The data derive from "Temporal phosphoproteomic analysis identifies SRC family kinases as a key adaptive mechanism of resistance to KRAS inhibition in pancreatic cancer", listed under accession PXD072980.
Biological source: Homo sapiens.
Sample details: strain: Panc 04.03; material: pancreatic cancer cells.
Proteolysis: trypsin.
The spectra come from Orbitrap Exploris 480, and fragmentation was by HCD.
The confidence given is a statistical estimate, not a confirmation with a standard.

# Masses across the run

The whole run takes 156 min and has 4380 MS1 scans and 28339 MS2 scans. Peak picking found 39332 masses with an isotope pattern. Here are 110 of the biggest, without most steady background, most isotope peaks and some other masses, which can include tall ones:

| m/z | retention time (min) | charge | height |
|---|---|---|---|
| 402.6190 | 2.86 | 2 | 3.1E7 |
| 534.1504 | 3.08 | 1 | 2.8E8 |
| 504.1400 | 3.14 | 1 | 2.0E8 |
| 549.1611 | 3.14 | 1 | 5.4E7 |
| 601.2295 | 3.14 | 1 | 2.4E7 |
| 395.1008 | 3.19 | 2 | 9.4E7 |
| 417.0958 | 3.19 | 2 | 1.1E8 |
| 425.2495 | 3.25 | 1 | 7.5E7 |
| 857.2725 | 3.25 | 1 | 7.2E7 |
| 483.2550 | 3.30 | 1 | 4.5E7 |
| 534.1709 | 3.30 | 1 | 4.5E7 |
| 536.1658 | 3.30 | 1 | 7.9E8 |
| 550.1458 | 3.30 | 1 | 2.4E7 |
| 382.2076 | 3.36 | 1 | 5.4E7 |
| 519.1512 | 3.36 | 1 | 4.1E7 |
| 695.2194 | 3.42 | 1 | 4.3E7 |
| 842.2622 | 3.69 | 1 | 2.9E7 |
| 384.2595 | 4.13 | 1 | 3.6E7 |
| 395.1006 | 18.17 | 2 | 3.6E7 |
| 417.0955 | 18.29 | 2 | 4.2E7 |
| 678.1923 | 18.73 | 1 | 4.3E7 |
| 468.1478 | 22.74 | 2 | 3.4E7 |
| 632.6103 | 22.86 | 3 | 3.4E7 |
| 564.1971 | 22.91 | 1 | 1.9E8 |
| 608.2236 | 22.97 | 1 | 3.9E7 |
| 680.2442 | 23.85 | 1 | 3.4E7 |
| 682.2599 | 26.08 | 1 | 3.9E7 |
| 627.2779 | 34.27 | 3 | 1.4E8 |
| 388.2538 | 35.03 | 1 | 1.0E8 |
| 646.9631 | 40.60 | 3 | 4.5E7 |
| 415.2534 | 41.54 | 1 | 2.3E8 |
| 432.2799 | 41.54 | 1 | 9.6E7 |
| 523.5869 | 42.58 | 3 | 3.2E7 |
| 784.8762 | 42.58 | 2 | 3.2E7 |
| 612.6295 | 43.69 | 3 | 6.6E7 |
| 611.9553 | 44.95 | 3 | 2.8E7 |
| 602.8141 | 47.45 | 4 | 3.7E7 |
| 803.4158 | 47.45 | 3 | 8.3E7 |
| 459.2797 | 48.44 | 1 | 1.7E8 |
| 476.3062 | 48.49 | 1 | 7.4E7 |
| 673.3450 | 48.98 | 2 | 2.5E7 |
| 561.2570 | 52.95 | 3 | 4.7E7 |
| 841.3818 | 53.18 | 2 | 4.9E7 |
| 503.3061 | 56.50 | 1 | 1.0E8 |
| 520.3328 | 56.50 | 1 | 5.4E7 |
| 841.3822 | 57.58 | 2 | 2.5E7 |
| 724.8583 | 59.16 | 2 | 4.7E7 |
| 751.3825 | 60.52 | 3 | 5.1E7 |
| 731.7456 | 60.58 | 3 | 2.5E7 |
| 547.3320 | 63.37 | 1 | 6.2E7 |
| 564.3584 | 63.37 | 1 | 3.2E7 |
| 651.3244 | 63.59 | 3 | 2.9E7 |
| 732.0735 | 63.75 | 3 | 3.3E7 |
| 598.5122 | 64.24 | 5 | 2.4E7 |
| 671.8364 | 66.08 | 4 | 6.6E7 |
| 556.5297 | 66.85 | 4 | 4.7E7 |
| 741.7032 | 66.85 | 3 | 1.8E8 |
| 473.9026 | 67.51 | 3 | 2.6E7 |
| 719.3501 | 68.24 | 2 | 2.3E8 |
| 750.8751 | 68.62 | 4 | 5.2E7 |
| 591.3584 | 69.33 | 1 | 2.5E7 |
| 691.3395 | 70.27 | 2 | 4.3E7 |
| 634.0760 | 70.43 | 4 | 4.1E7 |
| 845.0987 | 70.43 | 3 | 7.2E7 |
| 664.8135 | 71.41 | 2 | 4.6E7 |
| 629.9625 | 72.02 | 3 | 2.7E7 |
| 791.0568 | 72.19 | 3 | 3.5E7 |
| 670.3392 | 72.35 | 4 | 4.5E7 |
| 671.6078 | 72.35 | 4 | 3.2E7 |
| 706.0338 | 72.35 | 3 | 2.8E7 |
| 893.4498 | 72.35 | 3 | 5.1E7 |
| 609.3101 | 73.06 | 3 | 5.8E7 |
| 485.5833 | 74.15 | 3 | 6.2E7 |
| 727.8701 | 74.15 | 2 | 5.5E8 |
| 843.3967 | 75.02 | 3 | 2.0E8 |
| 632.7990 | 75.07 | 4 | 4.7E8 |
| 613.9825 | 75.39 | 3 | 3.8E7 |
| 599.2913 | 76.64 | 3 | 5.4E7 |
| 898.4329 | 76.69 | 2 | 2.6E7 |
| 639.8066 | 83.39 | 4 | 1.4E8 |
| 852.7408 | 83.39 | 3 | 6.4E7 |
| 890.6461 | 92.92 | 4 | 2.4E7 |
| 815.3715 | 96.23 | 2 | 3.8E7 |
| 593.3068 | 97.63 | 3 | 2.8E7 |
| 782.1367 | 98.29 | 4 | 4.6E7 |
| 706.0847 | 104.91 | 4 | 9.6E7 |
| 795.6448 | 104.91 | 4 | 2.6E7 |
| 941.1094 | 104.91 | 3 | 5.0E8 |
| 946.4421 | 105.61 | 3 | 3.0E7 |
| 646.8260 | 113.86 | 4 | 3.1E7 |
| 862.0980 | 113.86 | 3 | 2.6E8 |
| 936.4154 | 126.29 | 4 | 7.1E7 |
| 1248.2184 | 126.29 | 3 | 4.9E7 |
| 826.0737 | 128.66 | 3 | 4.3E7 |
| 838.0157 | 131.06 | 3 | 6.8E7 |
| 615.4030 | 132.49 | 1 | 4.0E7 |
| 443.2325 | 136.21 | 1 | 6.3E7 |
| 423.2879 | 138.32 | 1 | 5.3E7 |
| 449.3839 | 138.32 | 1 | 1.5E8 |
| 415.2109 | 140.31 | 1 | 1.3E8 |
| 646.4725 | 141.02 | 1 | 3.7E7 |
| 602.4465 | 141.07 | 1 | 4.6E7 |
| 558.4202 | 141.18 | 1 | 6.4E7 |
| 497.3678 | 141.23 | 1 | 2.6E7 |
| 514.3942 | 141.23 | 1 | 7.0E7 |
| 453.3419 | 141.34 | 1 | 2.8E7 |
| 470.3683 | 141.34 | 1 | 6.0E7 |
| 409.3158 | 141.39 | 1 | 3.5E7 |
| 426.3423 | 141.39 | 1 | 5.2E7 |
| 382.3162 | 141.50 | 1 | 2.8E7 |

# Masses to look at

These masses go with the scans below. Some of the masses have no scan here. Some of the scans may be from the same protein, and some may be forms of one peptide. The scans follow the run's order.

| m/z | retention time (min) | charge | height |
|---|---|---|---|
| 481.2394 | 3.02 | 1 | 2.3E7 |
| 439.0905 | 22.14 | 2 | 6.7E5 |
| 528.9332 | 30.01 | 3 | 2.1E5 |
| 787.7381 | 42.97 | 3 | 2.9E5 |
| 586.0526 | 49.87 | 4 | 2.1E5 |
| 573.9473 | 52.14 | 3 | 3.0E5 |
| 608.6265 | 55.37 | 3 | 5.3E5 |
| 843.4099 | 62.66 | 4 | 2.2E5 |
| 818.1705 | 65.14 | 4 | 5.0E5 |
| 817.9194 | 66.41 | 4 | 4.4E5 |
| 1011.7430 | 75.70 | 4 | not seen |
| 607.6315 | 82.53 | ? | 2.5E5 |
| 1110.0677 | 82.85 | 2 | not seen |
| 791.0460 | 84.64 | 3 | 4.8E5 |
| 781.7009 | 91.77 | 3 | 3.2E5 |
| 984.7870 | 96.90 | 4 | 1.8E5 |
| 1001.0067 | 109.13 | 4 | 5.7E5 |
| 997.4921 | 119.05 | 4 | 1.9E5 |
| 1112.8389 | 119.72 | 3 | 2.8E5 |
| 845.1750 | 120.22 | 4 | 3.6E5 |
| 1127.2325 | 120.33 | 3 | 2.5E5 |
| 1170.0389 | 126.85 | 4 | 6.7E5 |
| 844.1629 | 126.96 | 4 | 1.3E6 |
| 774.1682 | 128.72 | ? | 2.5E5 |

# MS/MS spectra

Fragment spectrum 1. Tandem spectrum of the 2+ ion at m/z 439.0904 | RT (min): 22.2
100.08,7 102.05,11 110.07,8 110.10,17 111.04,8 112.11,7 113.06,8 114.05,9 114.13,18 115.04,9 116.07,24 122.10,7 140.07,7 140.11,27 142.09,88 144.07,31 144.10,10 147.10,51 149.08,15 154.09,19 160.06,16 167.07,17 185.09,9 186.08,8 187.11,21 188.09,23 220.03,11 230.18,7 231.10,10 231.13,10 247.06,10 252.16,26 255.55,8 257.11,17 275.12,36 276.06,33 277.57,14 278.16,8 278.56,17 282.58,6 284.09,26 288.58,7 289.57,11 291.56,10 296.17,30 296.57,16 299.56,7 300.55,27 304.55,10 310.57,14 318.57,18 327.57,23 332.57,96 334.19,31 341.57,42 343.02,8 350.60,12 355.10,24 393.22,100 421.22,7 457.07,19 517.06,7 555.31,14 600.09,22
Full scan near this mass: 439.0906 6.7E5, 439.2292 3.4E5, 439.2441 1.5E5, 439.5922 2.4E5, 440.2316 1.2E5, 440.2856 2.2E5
Putative peptide: not identified

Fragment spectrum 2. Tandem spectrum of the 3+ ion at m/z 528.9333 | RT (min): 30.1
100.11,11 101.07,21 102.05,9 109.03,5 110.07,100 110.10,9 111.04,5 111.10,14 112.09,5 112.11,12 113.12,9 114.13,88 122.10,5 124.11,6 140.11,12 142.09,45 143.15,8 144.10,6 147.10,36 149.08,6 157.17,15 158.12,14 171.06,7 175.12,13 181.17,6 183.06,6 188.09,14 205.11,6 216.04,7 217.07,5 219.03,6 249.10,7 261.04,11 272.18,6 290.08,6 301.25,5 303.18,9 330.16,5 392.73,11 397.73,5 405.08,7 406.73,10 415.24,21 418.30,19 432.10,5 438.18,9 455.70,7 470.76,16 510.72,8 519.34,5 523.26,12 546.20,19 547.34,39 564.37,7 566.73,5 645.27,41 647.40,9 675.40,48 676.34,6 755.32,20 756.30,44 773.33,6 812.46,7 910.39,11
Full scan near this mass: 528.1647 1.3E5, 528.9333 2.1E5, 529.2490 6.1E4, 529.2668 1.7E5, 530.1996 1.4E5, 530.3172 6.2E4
Putative peptide: [TMTpro]-LEQHQVY[Phospho]GAR
Probability: 99%
Other possibilities: none found
Fragment annotation: y1 (175.12); y3 (303.18); y4 (546.20); y5 (645.27); y6 (773.33); y7 (910.39); y7++ (455.70); b1 (418.30); b2 (547.34); b3 (675.40); b4 (812.46); b4++ (406.73); b5++ (470.76); y6-NH3 (756.30); b4-H2O++ (397.73); a2 (519.34); a3 (647.40); prec-NH3+++ (523.26); imm. Q (101.07); imm. E (102.05); imm. H (110.07); imm. R-NH3 (112.09); imm. Y(ph) (216.04)

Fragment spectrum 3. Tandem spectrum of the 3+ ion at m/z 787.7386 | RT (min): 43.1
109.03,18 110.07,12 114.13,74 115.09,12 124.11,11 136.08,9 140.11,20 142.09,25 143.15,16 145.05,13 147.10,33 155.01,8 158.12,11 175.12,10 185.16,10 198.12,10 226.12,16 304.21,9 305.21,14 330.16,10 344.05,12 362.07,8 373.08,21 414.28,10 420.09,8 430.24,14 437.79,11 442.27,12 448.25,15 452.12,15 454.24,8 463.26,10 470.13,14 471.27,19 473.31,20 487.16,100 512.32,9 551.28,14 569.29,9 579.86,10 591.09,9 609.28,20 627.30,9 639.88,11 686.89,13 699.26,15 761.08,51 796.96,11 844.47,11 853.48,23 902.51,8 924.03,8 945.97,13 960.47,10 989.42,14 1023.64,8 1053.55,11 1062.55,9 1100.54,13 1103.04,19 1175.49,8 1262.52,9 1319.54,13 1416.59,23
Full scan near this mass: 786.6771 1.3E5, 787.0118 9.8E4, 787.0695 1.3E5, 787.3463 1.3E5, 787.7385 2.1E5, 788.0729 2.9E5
Putative peptide: [TMTpro]-HK[TMTpro]APGSADY[Phospho]GFAPAAGR
Probability: 99%
Other possibilities: none found
Fragment annotation: y1 (175.12); y5 (471.27); y9 (989.42); y11 (1175.49); y12 (1262.52); y13 (1319.54); y14 (1416.59); y16++ (960.47); b1 (442.27); b2++ (437.79); b3++ (473.31); b8++ (686.89); b12++ (945.97); y5-NH3 (454.24); a1 (414.28); APG internal (226.12); imm. H (110.07); imm. Y (136.08); intact tag (305.21)

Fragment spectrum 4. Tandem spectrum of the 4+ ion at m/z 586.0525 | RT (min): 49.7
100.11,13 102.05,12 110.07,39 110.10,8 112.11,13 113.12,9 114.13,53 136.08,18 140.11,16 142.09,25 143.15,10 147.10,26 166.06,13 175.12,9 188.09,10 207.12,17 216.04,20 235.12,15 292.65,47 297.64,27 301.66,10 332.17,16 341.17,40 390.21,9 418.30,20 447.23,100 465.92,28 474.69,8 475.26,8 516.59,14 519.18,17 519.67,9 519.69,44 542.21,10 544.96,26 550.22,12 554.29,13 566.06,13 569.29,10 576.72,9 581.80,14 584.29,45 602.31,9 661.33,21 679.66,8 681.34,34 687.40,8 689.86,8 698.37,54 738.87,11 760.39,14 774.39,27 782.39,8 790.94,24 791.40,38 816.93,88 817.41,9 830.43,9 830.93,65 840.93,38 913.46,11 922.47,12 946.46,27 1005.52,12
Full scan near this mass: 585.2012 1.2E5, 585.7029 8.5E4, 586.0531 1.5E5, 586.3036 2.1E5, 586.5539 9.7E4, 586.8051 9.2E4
Putative peptide: [TMTpro]-LY[Phospho]VGEPHRGPGLPHGGTGR
Probability: 99%
Other possibilities: none found
Fragment annotation: y1 (175.12); y4 (390.21); y5 (447.23); y6 (584.29); y6++ (292.65); y7 (681.34); y7++ (341.17); y11 (1005.52); y14++ (698.37); y14+++ (465.92); y16++ (791.40); y17++ (840.93); b1 (418.30); b2 (661.33); b3 (760.39); b4 (817.41); b5 (946.46); b11++ (774.39); b11+++ (516.59); b12++ (830.93); b12+++ (554.29); y7-H2O++ (332.17); y14-NH3++ (689.86); y16-H2O++ (782.39); prec-NH3++++ (581.80); PH-CO internal (207.12); PH internal (235.12); PHRGPG internal (602.31); imm. E (102.05); imm. H (110.07); imm. Y (136.08); imm. Y(ph) (216.04)

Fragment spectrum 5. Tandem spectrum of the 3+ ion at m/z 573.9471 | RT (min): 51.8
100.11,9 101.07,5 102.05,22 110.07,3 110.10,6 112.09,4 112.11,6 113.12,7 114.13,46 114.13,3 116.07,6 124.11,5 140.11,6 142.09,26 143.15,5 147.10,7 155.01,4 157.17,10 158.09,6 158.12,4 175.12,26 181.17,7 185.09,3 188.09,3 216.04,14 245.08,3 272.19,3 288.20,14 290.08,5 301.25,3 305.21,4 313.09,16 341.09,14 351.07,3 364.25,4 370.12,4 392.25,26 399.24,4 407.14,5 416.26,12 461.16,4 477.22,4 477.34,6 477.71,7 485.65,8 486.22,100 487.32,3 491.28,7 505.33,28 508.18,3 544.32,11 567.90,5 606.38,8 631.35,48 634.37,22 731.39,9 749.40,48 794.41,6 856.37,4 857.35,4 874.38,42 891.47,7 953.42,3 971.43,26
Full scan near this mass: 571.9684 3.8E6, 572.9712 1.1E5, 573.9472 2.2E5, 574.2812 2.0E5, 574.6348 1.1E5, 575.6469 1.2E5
Putative peptide: [TMTpro]-SLEDPY[Phospho]SQQIR
Probability: 99%
Other possibilities: none found
Fragment annotation: y1 (175.12); y2 (288.20); y3 (416.26); y4 (544.32); y5 (631.35); y6 (874.38); y7 (971.43); y7++ (486.22); b1 (392.25); b2 (505.33); b3 (634.37); b4 (749.40); y1-NH3 (158.09); y3-NH3 (399.24); y6-H2O (856.37); y6-NH3 (857.35); y7-H2O (953.42); y7-H2O++ (477.22); y7-NH3++ (477.71); b2-H2O (487.32); b4-H2O (731.39); a1 (364.25); a2 (477.34); a3 (606.38); ED internal (245.08); PY[Phospho]-CO internal (313.09); PY[Phospho] internal (341.09); imm. Q (101.07); imm. E (102.05); imm. R-NH3 (112.09); imm. Y(ph) (216.04); intact tag (305.21)

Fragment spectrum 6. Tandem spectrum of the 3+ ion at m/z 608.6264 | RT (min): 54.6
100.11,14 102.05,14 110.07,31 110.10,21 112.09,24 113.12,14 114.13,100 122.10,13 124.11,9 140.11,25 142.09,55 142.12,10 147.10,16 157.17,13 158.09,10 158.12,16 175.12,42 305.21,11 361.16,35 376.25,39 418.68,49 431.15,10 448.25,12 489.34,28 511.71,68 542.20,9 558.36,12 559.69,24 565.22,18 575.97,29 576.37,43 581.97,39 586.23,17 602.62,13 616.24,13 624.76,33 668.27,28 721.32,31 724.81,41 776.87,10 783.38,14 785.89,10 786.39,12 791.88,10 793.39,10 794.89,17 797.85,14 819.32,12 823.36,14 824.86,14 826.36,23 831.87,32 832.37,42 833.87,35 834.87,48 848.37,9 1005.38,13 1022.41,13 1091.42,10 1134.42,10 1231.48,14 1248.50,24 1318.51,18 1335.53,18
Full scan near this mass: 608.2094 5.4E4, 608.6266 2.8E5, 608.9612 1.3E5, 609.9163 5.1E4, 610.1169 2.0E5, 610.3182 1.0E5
Putative peptide: [TMTpro]-AISPEGEDRFY[Phospho]R
Probability: 99%
Other possibilities: none found
Fragment annotation: y1 (175.12); y3 (565.22); y4 (721.32); y4++ (361.16); y5++ (418.68); y7 (1022.41); y7++ (511.71); y9 (1248.50); y9++ (624.76); y10 (1335.53); y10++ (668.27); y11++ (724.81); b1 (376.25); b2 (489.34); b3 (576.37); y1-NH3 (158.09); y5-NH3 (819.32); y7-NH3 (1005.38); y8-NH3 (1134.42); y9-NH3 (1231.48); y9-NH3++ (616.24); y10-NH3 (1318.51); b3-H2O (558.36); prec-H3PO4+++ (575.97); prec-H2O+++ (602.62); imm. E (102.05); imm. R-NH3 (112.09); intact tag (305.21)

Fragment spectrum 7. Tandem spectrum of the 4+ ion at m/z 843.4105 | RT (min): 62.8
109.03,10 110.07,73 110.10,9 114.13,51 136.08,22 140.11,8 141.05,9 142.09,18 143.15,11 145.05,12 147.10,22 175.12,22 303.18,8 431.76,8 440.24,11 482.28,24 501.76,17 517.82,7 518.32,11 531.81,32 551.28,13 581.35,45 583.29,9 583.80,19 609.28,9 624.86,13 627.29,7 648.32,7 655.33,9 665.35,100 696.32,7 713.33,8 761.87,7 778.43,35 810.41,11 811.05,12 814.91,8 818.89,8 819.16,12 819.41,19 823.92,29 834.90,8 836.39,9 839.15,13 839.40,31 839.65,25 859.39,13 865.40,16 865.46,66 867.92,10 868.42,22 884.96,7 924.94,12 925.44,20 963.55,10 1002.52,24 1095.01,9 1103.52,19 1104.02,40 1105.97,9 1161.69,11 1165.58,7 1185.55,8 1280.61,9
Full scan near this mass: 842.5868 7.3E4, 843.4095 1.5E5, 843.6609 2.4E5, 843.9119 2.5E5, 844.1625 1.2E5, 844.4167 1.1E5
Putative peptide: [TMTpro]-RQSSVTVVSQY[Phospho]DNLEDYHSLPQHQR
Probability: 99%
Other possibilities: none found
Fragment annotation: y1 (175.12); y2 (303.18); y3 (440.24); y5 (665.35); y6 (778.43); y7 (865.46); y8 (1002.52); y8++ (501.76); y9 (1165.58); y9++ (583.29); y10 (1280.61); y12++ (761.87); y13++ (818.89); b5++ (431.76); b6 (963.55); b6++ (482.28); b7++ (531.81); b8 (1161.69); b8++ (581.35); b9++ (624.86); b11++ (810.41); b12++ (867.92); b13++ (924.94); b16++ (1103.52); y5-NH3 (648.32); y11-H2O++ (696.32); b16-NH3++ (1095.01); prec-NH3++++ (839.15); imm. H (110.07); imm. Y (136.08); prec-NH3++++ isotope (839.40); prec-NH3++++ 2nd isotope (839.65); b13++ isotope (925.44); b16++ isotope (1104.02)

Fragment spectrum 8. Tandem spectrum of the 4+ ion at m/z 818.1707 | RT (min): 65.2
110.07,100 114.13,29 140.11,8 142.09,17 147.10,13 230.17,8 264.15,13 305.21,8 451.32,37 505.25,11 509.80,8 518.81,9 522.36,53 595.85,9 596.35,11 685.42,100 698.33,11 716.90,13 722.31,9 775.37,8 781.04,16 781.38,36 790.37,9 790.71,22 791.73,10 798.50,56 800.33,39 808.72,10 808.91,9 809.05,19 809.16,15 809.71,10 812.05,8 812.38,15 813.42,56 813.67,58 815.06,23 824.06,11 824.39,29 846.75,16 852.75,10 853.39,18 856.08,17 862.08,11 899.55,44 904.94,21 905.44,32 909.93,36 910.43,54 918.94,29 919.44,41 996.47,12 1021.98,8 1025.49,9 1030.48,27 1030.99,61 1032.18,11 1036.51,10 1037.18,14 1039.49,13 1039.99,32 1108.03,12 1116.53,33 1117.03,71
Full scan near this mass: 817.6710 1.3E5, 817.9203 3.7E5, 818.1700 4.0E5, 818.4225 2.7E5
Putative peptide: [TMTpro]-TSSESIY[Phospho]SRPGSSIPGSPGHTIYAK[TMTpro] with an M+2 precursor
Probability: 75%
Other possibilities: [TMTpro]-TS[Phospho]SESIYSRPGSSIPGSPGHTIYAK[TMTpro] with an M+2 precursor, 5%
Fragment annotation (first sequence): y1 (451.32); y2 (522.36); y3 (685.42); y4 (798.50); y5 (899.55); y6++ (518.81); y8++ (595.85); b9++ (698.33); b14++ (918.94); b17++ (1039.49); b19++ (1116.53); b20+++ (790.37); b21+++ (824.06); y6-H2O++ (509.80); b13-H2O++ (853.39); b14-H2O++ (909.93); b17-H2O++ (1030.48); b17-NH3++ (1030.99); prec-NH3++++ (813.42); imm. H (110.07); intact tag (305.21); y8++ isotope (596.35); b20+++ isotope (790.71); prec-NH3++++ isotope (813.67); b21+++ isotope (824.39); b14-H2O++ isotope (910.43); b14++ isotope (919.44); b17++ isotope (1039.99); b19++ isotope (1117.03)

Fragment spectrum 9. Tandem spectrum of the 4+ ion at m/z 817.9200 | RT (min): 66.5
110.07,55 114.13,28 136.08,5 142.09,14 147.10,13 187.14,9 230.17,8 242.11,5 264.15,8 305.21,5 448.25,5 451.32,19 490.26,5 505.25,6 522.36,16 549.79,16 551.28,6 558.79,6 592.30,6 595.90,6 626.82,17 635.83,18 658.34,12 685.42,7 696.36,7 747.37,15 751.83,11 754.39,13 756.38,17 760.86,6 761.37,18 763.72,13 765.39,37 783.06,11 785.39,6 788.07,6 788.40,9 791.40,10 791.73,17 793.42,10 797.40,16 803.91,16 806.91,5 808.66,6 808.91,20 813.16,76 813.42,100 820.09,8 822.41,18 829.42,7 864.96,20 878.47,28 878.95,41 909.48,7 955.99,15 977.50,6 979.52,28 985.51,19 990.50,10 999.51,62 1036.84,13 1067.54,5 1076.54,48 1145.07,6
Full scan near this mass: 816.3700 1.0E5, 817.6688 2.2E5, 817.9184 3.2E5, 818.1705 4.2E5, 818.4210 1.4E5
Putative peptide: [TMTpro]-TSSESIYSRPGSSIPGSPGHTIY[Phospho]AK[TMTpro] with an M+1 precursor
Probability: 99%
Other possibilities: none found
Fragment annotation: y1 (451.32); y2 (522.36); y3 (765.39); y4 (878.47); y5 (979.52); y5++ (490.26); y6++ (558.79); y8++ (635.83); y11++ (756.38); b6 (909.48); b9++ (658.34); b13++ (822.41); b14++ (878.95); b16++ (955.99); b17++ (999.51); b19++ (1076.54); b20++ (1145.07); b20+++ (763.72); b21+++ (797.40); y6-H2O++ (549.79); y8-H2O++ (626.82); y11-H2O++ (747.37); b17-H2O++ (990.50); b19-H2O++ (1067.54); prec-H2O++++ (813.16); prec-NH3++++ (813.42); PGS internal (242.11); imm. H (110.07); imm. Y (136.08); intact tag (305.21)

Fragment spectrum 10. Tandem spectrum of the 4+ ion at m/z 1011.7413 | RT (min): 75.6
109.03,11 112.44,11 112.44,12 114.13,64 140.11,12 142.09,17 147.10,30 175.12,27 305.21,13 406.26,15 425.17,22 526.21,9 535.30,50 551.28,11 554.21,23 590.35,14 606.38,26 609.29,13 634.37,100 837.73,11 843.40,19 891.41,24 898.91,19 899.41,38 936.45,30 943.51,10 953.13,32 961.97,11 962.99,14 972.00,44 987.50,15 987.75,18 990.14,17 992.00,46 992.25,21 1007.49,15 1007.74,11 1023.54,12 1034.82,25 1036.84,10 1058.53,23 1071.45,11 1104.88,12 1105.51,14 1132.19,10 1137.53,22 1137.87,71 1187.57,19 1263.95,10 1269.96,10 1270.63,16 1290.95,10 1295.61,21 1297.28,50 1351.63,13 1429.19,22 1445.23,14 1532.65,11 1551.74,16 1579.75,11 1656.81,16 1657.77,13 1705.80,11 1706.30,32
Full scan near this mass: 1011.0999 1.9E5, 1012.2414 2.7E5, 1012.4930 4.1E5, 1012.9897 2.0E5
Putative peptide: [TMTpro]-TEVPPDDEPAYC[Carbamidomethyl]PRPLYQY[Phospho]K[TMTpro]PYQSSQAR
Probability: 35%
Other possibilities: [TMTpro]-TEVPPDDEPAYC[Carbamidomethyl]PRPLY[Phospho]QYK[TMTpro]PYQSSQAR, 30%; [TMTpro]-TEVPPDDEPAY[Phospho]C[Carbamidomethyl]PRPLYQYK[TMTpro]PYQSSQAR, 20%
Fragment annotation (first sequence): y1 (175.12); y8 (936.45); y20++ (1429.19); y20+++ (953.13); y25++ (1705.80); y25+++ (1137.53); b1 (406.26); b2 (535.30); b3 (634.37); b6 (943.51); b7 (1058.53); b8 (1187.57); b20+++ (1036.84); a3 (606.38); prec-NH3++++ (1007.49); PPDD internal (425.17); PPDDE internal (554.21); intact tag (305.21); prec-NH3++++ isotope (1007.74); y25+++ isotope (1137.87); y25++ isotope (1706.30)

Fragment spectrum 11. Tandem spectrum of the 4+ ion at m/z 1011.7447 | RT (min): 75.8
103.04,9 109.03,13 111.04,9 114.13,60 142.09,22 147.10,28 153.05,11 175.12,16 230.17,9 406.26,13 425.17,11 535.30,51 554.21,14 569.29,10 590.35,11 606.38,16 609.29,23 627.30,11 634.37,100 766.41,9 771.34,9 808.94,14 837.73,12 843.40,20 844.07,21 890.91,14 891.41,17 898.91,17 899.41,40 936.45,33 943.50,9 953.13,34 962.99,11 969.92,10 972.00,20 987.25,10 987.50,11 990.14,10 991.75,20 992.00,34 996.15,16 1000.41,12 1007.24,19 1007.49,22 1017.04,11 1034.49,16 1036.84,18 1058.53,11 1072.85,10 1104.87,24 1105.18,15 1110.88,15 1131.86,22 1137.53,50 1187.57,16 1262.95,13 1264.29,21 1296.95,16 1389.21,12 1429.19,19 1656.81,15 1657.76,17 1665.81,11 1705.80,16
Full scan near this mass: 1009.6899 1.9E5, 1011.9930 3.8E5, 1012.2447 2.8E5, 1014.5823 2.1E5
Putative peptide: [TMTpro]-TEVPPDDEPAY[Phospho]C[Carbamidomethyl]PRPLYQYK[TMTpro]PYQSSQAR
Probability: 85%
Other possibilities: [TMTpro]-TEVPPDDEPAYC[Carbamidomethyl]PRPLY[Phospho]QYK[TMTpro]PYQSSQAR, 5%
Fragment annotation (first sequence): y1 (175.12); y8 (936.45); y10++ (766.41); y14++ (1017.04); y20++ (1429.19); y20+++ (953.13); y21+++ (996.15); y22+++ (1034.49); y24+++ (1105.18); y25++ (1705.80); y25+++ (1137.53); b1 (406.26); b2 (535.30); b3 (634.37); b6 (943.50); b7 (1058.53); b8 (1187.57); b20+++ (1036.84); a3 (606.38); prec-H3PO4++++ (987.25); prec-H2O++++ (1007.24); prec-NH3++++ (1007.49); PPDD internal (425.17); PPDDE internal (554.21); prec-H3PO4++++ isotope (987.50)

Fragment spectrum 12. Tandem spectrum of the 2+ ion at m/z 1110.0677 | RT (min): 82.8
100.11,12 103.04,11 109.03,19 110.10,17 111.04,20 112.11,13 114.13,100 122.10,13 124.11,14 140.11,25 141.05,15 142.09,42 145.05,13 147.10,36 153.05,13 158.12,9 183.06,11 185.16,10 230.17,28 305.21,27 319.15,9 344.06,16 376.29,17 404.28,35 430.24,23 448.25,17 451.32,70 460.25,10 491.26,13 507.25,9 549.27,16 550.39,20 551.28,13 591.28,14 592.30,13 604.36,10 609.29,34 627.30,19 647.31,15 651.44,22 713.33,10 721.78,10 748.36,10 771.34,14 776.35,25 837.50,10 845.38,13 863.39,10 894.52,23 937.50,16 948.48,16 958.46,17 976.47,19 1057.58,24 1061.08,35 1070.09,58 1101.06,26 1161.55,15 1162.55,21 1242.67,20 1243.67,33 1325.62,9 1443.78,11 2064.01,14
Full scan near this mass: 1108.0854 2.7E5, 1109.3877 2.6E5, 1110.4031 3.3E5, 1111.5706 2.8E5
Putative peptide: [TMTpro]-VY[Phospho]ESIGQYGGETVK[TMTpro] with an M+1 precursor
Probability: 99%
Other possibilities: none found
Fragment annotation: y1 (451.32); y2 (550.39); y3 (651.44); y5 (837.50); y6 (894.52); y7 (1057.58); y9 (1242.67); b1 (404.28); b2 (647.31); b3 (776.35); b4 (863.39); b5 (976.47); b7 (1161.55); b4-H2O (845.38); b5-H2O (958.46); a1 (376.29); a3 (748.36); a5 (948.48); prec-NH3++ (1101.06); intact tag (305.21); b7 isotope (1162.55); y9 isotope (1243.67)

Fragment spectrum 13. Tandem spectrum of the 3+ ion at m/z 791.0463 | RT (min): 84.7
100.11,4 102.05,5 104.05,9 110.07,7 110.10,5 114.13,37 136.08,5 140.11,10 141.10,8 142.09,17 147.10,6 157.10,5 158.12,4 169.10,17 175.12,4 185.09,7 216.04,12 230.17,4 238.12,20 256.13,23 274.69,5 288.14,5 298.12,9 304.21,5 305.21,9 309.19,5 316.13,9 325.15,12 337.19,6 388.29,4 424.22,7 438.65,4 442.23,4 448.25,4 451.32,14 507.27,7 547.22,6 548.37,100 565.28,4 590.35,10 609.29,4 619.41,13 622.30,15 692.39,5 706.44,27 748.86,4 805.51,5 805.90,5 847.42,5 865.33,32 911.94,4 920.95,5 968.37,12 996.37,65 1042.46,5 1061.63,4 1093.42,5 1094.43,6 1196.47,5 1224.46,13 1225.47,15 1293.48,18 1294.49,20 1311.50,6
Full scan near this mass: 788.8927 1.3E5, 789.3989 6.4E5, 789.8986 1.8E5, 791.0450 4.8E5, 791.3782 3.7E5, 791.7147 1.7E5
Putative peptide: [TMTpro]-SDDY[Phospho]MPMSPASVSAPK[TMTpro]
Probability: 99%
Other possibilities: none found
Fragment annotation: y1 (451.32); y2 (548.37); y2++ (274.69); y3 (619.41); y4 (706.44); y5 (805.51); b2 (507.27); b3 (622.30); b4 (865.33); b5 (996.37); b6 (1093.42); b7 (1224.46); b8 (1311.50); b8-H2O (1293.48); a5 (968.37); a7 (1196.47); PA-CO internal (141.10); SP-CO internal (157.10); PA internal (169.10); SP internal (185.09); SPA-H2O internal (238.12); SPA internal (256.13); PMS-H2O internal (298.12); PMS internal (316.13); PASVS internal (442.23); imm. M (104.05); imm. Y (136.08); imm. Y(ph) (216.04); intact tag (305.21); b6 isotope (1094.43); b7 isotope (1225.47); b8-H2O isotope (1294.49)

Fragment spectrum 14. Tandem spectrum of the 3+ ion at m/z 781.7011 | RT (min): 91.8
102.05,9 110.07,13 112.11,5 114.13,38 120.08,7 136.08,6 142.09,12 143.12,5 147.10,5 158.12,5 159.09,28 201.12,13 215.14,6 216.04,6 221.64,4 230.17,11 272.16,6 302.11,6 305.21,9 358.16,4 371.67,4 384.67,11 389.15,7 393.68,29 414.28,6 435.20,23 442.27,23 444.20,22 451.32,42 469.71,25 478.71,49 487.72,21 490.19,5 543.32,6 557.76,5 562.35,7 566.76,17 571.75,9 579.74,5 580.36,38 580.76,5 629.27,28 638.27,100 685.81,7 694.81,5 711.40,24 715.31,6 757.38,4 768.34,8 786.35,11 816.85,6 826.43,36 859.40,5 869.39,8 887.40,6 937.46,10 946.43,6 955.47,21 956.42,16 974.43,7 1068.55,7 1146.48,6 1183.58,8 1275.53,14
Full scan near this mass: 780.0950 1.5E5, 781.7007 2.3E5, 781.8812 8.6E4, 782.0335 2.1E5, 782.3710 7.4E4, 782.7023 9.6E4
Putative peptide: [TMTpro]-HTY[Phospho]TSWDLEDMEK[TMTpro]
Probability: 99%
Other possibilities: none found
Fragment annotation: y1 (451.32); y2 (580.36); y3 (711.40); y4 (826.43); y5 (955.47); y6 (1068.55); y7 (1183.58); b1 (442.27); b1++ (221.64); b2 (543.32); b2++ (272.16); b3 (786.35); b3++ (393.68); b4 (887.40); b4++ (444.20); b5 (974.43); b5++ (487.72); b6++ (580.76); b7 (1275.53); b7++ (638.27); b8++ (694.81); b10++ (816.85); y2-H2O (562.35); y5-H2O (937.46); b3-H2O (768.34); b3-H2O++ (384.67); b4-H2O (869.39); b4-H2O++ (435.20); b5-H2O (956.42); b5-H2O++ (478.71); b6-H2O++ (571.75); b7-H2O++ (629.27); b8-H2O++ (685.81); a1 (414.28); a4 (859.40); a5 (946.43); WD internal (302.11); DLE internal (358.16); SWD internal (389.15); TSWD internal (490.19); imm. E (102.05); imm. H (110.07); imm. Y (136.08); imm. W (159.09); imm. Y(ph) (216.04); intact tag (305.21)

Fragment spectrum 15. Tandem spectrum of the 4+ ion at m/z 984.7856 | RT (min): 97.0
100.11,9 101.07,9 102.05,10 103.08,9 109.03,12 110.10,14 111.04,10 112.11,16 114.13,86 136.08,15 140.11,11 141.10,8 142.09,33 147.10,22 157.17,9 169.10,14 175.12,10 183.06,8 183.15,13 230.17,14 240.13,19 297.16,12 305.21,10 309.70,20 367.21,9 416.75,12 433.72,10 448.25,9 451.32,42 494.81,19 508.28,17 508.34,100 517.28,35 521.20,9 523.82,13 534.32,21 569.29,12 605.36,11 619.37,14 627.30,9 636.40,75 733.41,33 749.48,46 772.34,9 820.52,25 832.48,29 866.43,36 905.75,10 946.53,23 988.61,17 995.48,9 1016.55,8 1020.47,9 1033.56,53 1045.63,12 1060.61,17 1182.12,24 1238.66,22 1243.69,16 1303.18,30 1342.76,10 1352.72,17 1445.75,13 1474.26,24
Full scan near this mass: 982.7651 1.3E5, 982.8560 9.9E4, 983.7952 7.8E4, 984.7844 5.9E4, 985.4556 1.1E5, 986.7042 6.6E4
Putative peptide: [TMTpro]-TQAQVNSPIVTENK[TMTpro]Y[Phospho]IEVGEGPAALQGK[TMTpro] with an M+2 precursor
Probability: 85%
Other possibilities: [TMTpro]-TQAQVNSPIVT[Phospho]ENK[TMTpro]YIEVGEGPAALQGK[TMTpro] with an M+2 precursor, 10%
Fragment annotation (first sequence): y1 (451.32); y2 (508.34); y3 (636.40); y4 (749.48); y5 (820.52); y7 (988.61); y7++ (494.81); y8 (1045.63); b2 (534.32); b3 (605.36); b4 (733.41); b5 (832.48); b6 (946.53); b7 (1033.56); b9 (1243.69); b10 (1342.76); y3-NH3 (619.37); PA-CO internal (141.10); PA internal (169.10); PAA internal (240.13); GPAA internal (297.16); imm. Q (101.07); imm. E (102.05); imm. Y (136.08); intact tag (305.21)

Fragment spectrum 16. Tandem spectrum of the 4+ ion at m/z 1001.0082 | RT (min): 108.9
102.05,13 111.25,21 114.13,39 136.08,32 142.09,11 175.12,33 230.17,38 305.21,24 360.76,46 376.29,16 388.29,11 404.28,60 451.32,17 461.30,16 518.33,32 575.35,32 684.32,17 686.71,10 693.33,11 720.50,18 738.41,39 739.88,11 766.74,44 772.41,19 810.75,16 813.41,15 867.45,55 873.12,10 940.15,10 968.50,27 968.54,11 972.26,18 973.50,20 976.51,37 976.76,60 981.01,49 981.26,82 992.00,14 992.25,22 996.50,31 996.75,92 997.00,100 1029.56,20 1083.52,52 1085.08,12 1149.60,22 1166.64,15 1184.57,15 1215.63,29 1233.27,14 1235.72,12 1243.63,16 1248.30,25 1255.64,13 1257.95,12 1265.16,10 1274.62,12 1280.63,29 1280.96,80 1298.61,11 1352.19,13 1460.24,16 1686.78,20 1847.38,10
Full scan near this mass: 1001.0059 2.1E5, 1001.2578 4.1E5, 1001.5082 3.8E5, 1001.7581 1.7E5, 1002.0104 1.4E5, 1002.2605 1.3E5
Putative peptide: [TMTpro]-VGNYETDTNSSVDQEK[TMTpro]FY[Phospho]AELSDLK[TMTpro]R
Probability: 99%
Other possibilities: none found
Fragment annotation: y1 (175.12); y3 (720.50); y3++ (360.76); y6++ (518.33); y8 (1235.72); y9++ (739.88); y10++ (813.41); y11++ (1029.56); y11+++ (686.71); y13+++ (772.41); y14++ (1215.63); y14+++ (810.75); y15++ (1265.16); y17++ (1352.19); y19+++ (973.50); b1 (404.28); b2 (461.30); b3 (575.35); b4 (738.41); b5 (867.45); b6 (968.50); b7 (1083.52); b8 (1184.57); b9 (1298.61); b13 (1686.78); y12-H2O++ (1085.08); y13-NH3++ (1149.60); a1 (376.29); prec-H3PO4++++ (976.51); prec-H2O++++ (996.50); prec-NH3++++ (996.75); imm. E (102.05); imm. Y (136.08); intact tag (305.21); prec-H3PO4++++ isotope (976.76); prec-NH3++++ isotope (997.00)

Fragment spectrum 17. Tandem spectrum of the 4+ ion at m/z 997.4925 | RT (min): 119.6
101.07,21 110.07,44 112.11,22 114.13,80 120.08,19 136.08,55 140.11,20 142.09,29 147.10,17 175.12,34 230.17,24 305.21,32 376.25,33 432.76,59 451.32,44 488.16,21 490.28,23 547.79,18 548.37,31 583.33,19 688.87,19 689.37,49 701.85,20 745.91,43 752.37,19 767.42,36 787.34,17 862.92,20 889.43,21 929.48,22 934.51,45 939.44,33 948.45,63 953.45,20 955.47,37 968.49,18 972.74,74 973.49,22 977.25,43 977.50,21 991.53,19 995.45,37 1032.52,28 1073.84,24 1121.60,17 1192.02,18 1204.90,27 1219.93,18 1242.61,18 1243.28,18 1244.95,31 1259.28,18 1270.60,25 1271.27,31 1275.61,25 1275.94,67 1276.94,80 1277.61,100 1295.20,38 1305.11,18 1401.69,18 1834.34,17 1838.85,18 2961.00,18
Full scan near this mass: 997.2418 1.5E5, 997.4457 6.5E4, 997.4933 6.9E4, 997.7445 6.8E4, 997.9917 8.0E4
Putative peptide: [TMTpro]-AIYDIERPDLITYEPFY[Phospho]TSGYDDK[TMTpro]QER with an M+1 precursor
Probability: 95%
Other possibilities: none found
Fragment annotation: y1 (175.12); y4++ (432.76); y5++ (490.28); y6++ (547.79); y9 (1401.69); y13++ (995.45); y16++ (1192.02); y18++ (1305.11); y23+++ (1073.84); b1 (376.25); b4 (767.42); b7++ (583.33); b9++ (689.37); b10++ (745.91); b13++ (934.51); b17++ (1242.61); b26+++ (1271.27); prec-H3PO4++++ (972.74); PFY[Phospho] internal (488.16); imm. Q (101.07); imm. F (120.08); imm. Y (136.08); intact tag (305.21)

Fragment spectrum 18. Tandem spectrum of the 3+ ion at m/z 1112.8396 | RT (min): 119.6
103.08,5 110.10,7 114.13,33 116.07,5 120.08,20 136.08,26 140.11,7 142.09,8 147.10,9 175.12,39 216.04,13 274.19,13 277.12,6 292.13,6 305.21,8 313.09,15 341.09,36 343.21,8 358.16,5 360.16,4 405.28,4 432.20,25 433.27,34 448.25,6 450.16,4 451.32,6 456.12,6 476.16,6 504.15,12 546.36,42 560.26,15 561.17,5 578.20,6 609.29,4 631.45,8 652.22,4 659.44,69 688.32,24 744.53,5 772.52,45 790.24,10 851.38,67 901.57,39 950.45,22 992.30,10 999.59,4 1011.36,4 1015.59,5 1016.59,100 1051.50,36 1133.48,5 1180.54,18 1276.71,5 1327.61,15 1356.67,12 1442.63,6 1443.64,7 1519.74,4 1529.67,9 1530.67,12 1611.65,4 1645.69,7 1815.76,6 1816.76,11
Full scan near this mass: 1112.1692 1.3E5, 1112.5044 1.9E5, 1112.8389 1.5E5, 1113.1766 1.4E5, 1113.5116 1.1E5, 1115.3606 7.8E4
Putative peptide: [TMTpro]-QLIIEDPYYGNDSDFETVY[Phospho]QQC[Carbamidomethyl]VR
Probability: 90%
Other possibilities: none found
Fragment annotation: y1 (175.12); y2 (274.19); y8 (1133.48); y12 (1611.65); b1 (433.27); b2 (546.36); b3 (659.44); b4 (772.52); b5 (901.57); b6 (1016.59); b8 (1276.71); a1 (405.28); a3 (631.45); a4 (744.53); FE internal (277.12); IED internal (358.16); YGND internal (450.16); imm. F (120.08); imm. Y (136.08); imm. Y(ph) (216.04); intact tag (305.21)

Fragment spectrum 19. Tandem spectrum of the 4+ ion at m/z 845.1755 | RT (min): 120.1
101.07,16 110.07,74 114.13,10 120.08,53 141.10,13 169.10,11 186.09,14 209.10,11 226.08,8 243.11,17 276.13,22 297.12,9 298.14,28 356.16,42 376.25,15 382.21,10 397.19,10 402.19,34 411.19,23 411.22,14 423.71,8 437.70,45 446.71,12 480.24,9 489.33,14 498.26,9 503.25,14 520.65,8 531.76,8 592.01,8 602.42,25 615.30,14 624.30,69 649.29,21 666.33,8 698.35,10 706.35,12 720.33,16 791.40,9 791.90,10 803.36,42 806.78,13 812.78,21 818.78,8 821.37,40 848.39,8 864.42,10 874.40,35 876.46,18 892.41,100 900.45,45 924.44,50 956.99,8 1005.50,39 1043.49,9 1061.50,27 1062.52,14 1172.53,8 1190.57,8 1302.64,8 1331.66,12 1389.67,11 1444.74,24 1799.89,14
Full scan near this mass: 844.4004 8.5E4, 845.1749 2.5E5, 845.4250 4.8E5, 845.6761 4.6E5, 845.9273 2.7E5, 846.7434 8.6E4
Putative peptide: [TMTpro]-TY[Phospho]ATALGQGAFLPAELSLQHPETQIHAE
Probability: 99%
Other possibilities: none found
Fragment annotation: y3 (356.16); y6 (698.35); y8 (924.44); y9 (1061.50); y10+++ (397.19); y11 (1302.64); y12 (1389.67); y16 (1799.89); y16++ (900.45); y17++ (956.99); b2 (649.29); b3 (720.33); b4 (821.37); b5 (892.41); b6 (1005.50); b7 (1062.52); b8 (1190.57); y9-H2O (1043.49); y10-NH3 (1172.53); b4-H2O (803.36); b5-H2O (874.40); b22-H2O++ (1331.66); a5 (864.42); PA-CO internal (141.10); PA internal (169.10); GQ internal (186.09); HA internal (209.10); GQG internal (243.11); GAF internal (276.13); PAE internal (298.14); LPAE internal (411.22); PAELS internal (498.26); PETQIH internal (706.35); imm. Q (101.07); imm. H (110.07); imm. F (120.08)

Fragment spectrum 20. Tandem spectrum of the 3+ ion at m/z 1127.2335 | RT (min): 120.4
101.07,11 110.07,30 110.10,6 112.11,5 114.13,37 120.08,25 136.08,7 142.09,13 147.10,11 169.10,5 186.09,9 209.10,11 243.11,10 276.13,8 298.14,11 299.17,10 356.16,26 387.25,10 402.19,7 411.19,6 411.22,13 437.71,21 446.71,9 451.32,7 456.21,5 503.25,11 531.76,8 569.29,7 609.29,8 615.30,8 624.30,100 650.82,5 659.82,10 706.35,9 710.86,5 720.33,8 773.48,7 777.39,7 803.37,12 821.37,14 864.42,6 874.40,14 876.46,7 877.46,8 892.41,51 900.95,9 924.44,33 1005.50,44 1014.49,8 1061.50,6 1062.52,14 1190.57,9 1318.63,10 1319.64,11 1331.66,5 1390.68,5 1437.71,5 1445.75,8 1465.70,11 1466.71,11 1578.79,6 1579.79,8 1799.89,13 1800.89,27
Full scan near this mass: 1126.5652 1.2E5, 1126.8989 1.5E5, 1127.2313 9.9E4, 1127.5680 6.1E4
Putative peptide: [TMTpro]-TY[Phospho]ATALGQGAFLPAELSLQHPETQIHAE with an M+2 precursor
Probability: 90%
Other possibilities: none found
Fragment annotation: y3 (356.16); y8 (924.44); y9 (1061.50); y16 (1799.89); b3 (720.33); b4 (821.37); b5 (892.41); b6 (1005.50); b7 (1062.52); b8 (1190.57); b10 (1318.63); b11 (1465.70); b12 (1578.79); b4-H2O (803.37); b5-H2O (874.40); b22-H2O++ (1331.66); a5 (864.42); a11 (1437.71); GQG internal (243.11); GAF internal (276.13); PAE internal (298.14); LGQ internal (299.17); LPAE internal (411.22); PETQ internal (456.21); PETQI internal (569.29); PETQIH internal (706.35); imm. Q (101.07); imm. H (110.07); imm. F (120.08); imm. Y (136.08); b10 isotope (1319.64); b11 isotope (1466.71); b12 isotope (1579.79); y16 isotope (1800.89)

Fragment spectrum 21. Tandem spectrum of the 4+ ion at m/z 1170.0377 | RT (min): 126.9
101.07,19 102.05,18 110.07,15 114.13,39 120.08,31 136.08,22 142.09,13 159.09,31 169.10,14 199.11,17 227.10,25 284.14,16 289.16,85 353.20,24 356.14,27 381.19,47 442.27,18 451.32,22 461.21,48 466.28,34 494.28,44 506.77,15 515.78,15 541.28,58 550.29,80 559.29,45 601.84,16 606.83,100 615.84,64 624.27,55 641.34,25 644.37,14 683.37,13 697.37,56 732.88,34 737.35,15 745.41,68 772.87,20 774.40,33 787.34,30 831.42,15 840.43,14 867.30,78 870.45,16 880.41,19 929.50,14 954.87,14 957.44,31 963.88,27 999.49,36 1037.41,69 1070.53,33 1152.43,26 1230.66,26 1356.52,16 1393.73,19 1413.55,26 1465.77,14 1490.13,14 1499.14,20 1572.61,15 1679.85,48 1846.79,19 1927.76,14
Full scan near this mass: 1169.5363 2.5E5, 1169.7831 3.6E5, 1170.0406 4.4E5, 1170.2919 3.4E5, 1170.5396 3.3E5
Putative peptide: [TMTpro]-HTTTPSTSLYATNPPWIFTQEAPEEGTGGFDGIY[Phospho]YGDNR with an M+2 precursor
Probability: 90%
Other possibilities: [TMTpro]-HTTTPSTSLYATNPPWIFTQEAPEEGTGGFDGIYY[Phospho]GDNR with an M+2 precursor, 5%
Fragment annotation (first sequence): y2 (289.16); y4 (461.21); y5 (624.27); y6 (867.30); y8 (1037.41); y9 (1152.43); y11 (1356.52); y12 (1413.55); y17++ (963.88); b1 (442.27); b3 (644.37); b4 (745.41); b6 (929.50); b7++ (515.78); b8++ (559.29); b9 (1230.66); b9++ (615.84); b10 (1393.73); b10++ (697.37); b11++ (732.88); b13 (1679.85); b13++ (840.43); y17-H2O++ (954.87); y26-NH3++ (1490.13); b7-H2O++ (506.77); b8-H2O++ (550.29); b9-H2O++ (606.83); b12-H2O++ (774.40); b13-H2O++ (831.42); AP internal (169.10); TP internal (199.11); PE internal (227.10); PW internal (284.14); PEE internal (356.14); PPW internal (381.19); PPWI internal (494.28); PPWIF internal (641.34); imm. Q (101.07); imm. E (102.05); imm. H (110.07); imm. F (120.08); imm. Y (136.08); imm. W (159.09)

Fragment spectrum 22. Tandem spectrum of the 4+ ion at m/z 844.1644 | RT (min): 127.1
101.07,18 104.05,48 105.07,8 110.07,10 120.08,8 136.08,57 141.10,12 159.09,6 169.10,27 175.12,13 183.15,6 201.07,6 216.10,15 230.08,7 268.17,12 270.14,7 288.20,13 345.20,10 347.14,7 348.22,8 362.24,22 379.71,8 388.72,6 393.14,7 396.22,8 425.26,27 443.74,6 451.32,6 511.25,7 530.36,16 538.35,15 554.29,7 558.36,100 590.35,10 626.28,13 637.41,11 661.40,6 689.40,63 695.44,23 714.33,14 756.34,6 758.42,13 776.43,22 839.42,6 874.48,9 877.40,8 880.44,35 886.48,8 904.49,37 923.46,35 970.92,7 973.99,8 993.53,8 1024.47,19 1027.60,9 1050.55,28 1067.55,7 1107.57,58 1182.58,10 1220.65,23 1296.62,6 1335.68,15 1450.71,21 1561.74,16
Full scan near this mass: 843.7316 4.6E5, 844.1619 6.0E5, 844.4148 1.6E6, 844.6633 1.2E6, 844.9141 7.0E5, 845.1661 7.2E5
Putative peptide: [TMTpro]-GPVMSQYDNMTPAVQDDLGGIY[Phospho]VIHLR
Probability: 99%
Other possibilities: none found
Fragment annotation: y1 (175.12); y2 (288.20); y3 (425.26); y4 (538.35); y5 (637.41); y6 (880.44); y7 (993.53); y8 (1050.55); y9 (1107.57); y9++ (554.29); y10 (1220.65); y11 (1335.68); y12 (1450.71); y14++ (839.42); y16++ (923.46); y17++ (973.99); b1 (362.24); b3 (558.36); b4 (689.40); b5 (776.43); b6 (904.49); b7 (1067.55); b8 (1182.58); b9 (1296.62); y13-NH3 (1561.74); b5-H2O (758.42); b6-H2O (886.48); a3 (530.36); a4 (661.40); PA-CO internal (141.10); PA internal (169.10); SQ internal (216.10); DN internal (230.08); PAV internal (268.17); TPA internal (270.14); MSQ internal (347.14); YDN internal (393.14); PAVQ internal (396.22); PAVQD internal (511.25); PAVQDD internal (626.28); imm. Q (101.07); imm. M (104.05); imm. H (110.07); imm. Y (136.08)

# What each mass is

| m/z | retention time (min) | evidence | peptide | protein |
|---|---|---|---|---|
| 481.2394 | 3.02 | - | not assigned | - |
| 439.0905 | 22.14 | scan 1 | not assigned | - |
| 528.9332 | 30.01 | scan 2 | [TMTpro]-LEQHQVY[Phospho]GAR | ARHGAP32 |
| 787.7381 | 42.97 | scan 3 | [TMTpro]-HK[TMTpro]APGSADY[Phospho]GFAPAAGR | C6orf132 |
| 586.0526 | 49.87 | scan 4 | [TMTpro]-LY[Phospho]VGEPHRGPGLPHGGTGR | C6orf132 |
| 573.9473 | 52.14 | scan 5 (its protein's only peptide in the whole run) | [TMTpro]-SLEDPY[Phospho]SQQIR | INTS7 (rests on one peptide) |
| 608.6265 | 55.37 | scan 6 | [TMTpro]-AISPEGEDRFY[Phospho]R | ARHGAP32 |
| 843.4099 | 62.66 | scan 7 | [TMTpro]-RQSSVTVVSQY[Phospho]DNLEDYHSLPQHQR | ARHGAP32 |
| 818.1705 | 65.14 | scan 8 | [TMTpro]-TSSESIY[Phospho]SRPGSSIPGSPGHTIYAK[TMTpro] with an M+2 precursor (uncertain) | ABLIM1, if the peptide is right |
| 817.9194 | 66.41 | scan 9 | [TMTpro]-TSSESIYSRPGSSIPGSPGHTIY[Phospho]AK[TMTpro] with an M+1 precursor | ABLIM1 |
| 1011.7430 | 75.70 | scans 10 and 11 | [TMTpro]-TEVPPDDEPAY[Phospho]C[Carbamidomethyl]PRPLYQYK[TMTpro]PYQSSQAR (site uncertain) | ARHGAP32 |
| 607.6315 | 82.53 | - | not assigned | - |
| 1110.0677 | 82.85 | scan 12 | [TMTpro]-VY[Phospho]ESIGQYGGETVK[TMTpro] with an M+1 precursor | PALS1 |
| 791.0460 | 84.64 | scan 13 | [TMTpro]-SDDY[Phospho]MPMSPASVSAPK[TMTpro] | IRS2 |
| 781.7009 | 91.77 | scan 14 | [TMTpro]-HTY[Phospho]TSWDLEDMEK[TMTpro] | ARHGAP32 |
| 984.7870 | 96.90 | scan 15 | [TMTpro]-TQAQVNSPIVTENK[TMTpro]Y[Phospho]IEVGEGPAALQGK[TMTpro] with an M+2 precursor (site uncertain) | ARHGAP32 |
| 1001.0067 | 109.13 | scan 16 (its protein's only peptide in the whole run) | [TMTpro]-VGNYETDTNSSVDQEK[TMTpro]FY[Phospho]AELSDLK[TMTpro]R | EHBP1 (rests on one peptide) |
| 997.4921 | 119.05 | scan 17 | [TMTpro]-AIYDIERPDLITYEPFY[Phospho]TSGYDDK[TMTpro]QER with an M+1 precursor | ABLIM1 |
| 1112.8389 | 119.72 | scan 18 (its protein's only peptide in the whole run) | [TMTpro]-QLIIEDPYYGNDSDFETVY[Phospho]QQC[Carbamidomethyl]VR | ACP1 (rests on one peptide) |
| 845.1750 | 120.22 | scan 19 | [TMTpro]-TY[Phospho]ATALGQGAFLPAELSLQHPETQIHAE | ARHGAP32 |
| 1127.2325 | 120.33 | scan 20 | [TMTpro]-TY[Phospho]ATALGQGAFLPAELSLQHPETQIHAE with an M+2 precursor | ARHGAP32 |
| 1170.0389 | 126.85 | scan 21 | [TMTpro]-HTTTPSTSLYATNPPWIFTQEAPEEGTGGFDGIY[Phospho]YGDNR with an M+2 precursor (site uncertain) | C6orf132 |
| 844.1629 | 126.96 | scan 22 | [TMTpro]-GPVMSQYDNMTPAVQDDLGGIY[Phospho]VIHLR | ARHGAP32 |
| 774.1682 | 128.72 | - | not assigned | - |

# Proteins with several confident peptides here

- Scans 2, 6, 7, 10, 11, 14, 15, 19, 20 and 22: 8 peptides of Rho GTPase-activating protein 32 (ARHGAP32, A7KAX9). These scans cover residues 607-634, 1514-1523, 1602-1629, 1737-1749, 1767-1793, 1818-1829, 2013-2037 and 2060-2087 of its 2087 residues.
- Scans 3, 4 and 21: 3 peptides of Uncharacterized protein C6orf132 (C6orf132, Q5T0Z8). These scans cover residues 19-57, 1066-1084 and 1134-1150 of its 1188 residues.
- Scans 9 and 17: 2 peptides of Actin-binding LIM protein 1 (ABLIM1, O14639). These scans cover residues 351-375 and 394-420 of its 778 residues. Scan 8 may belong here too.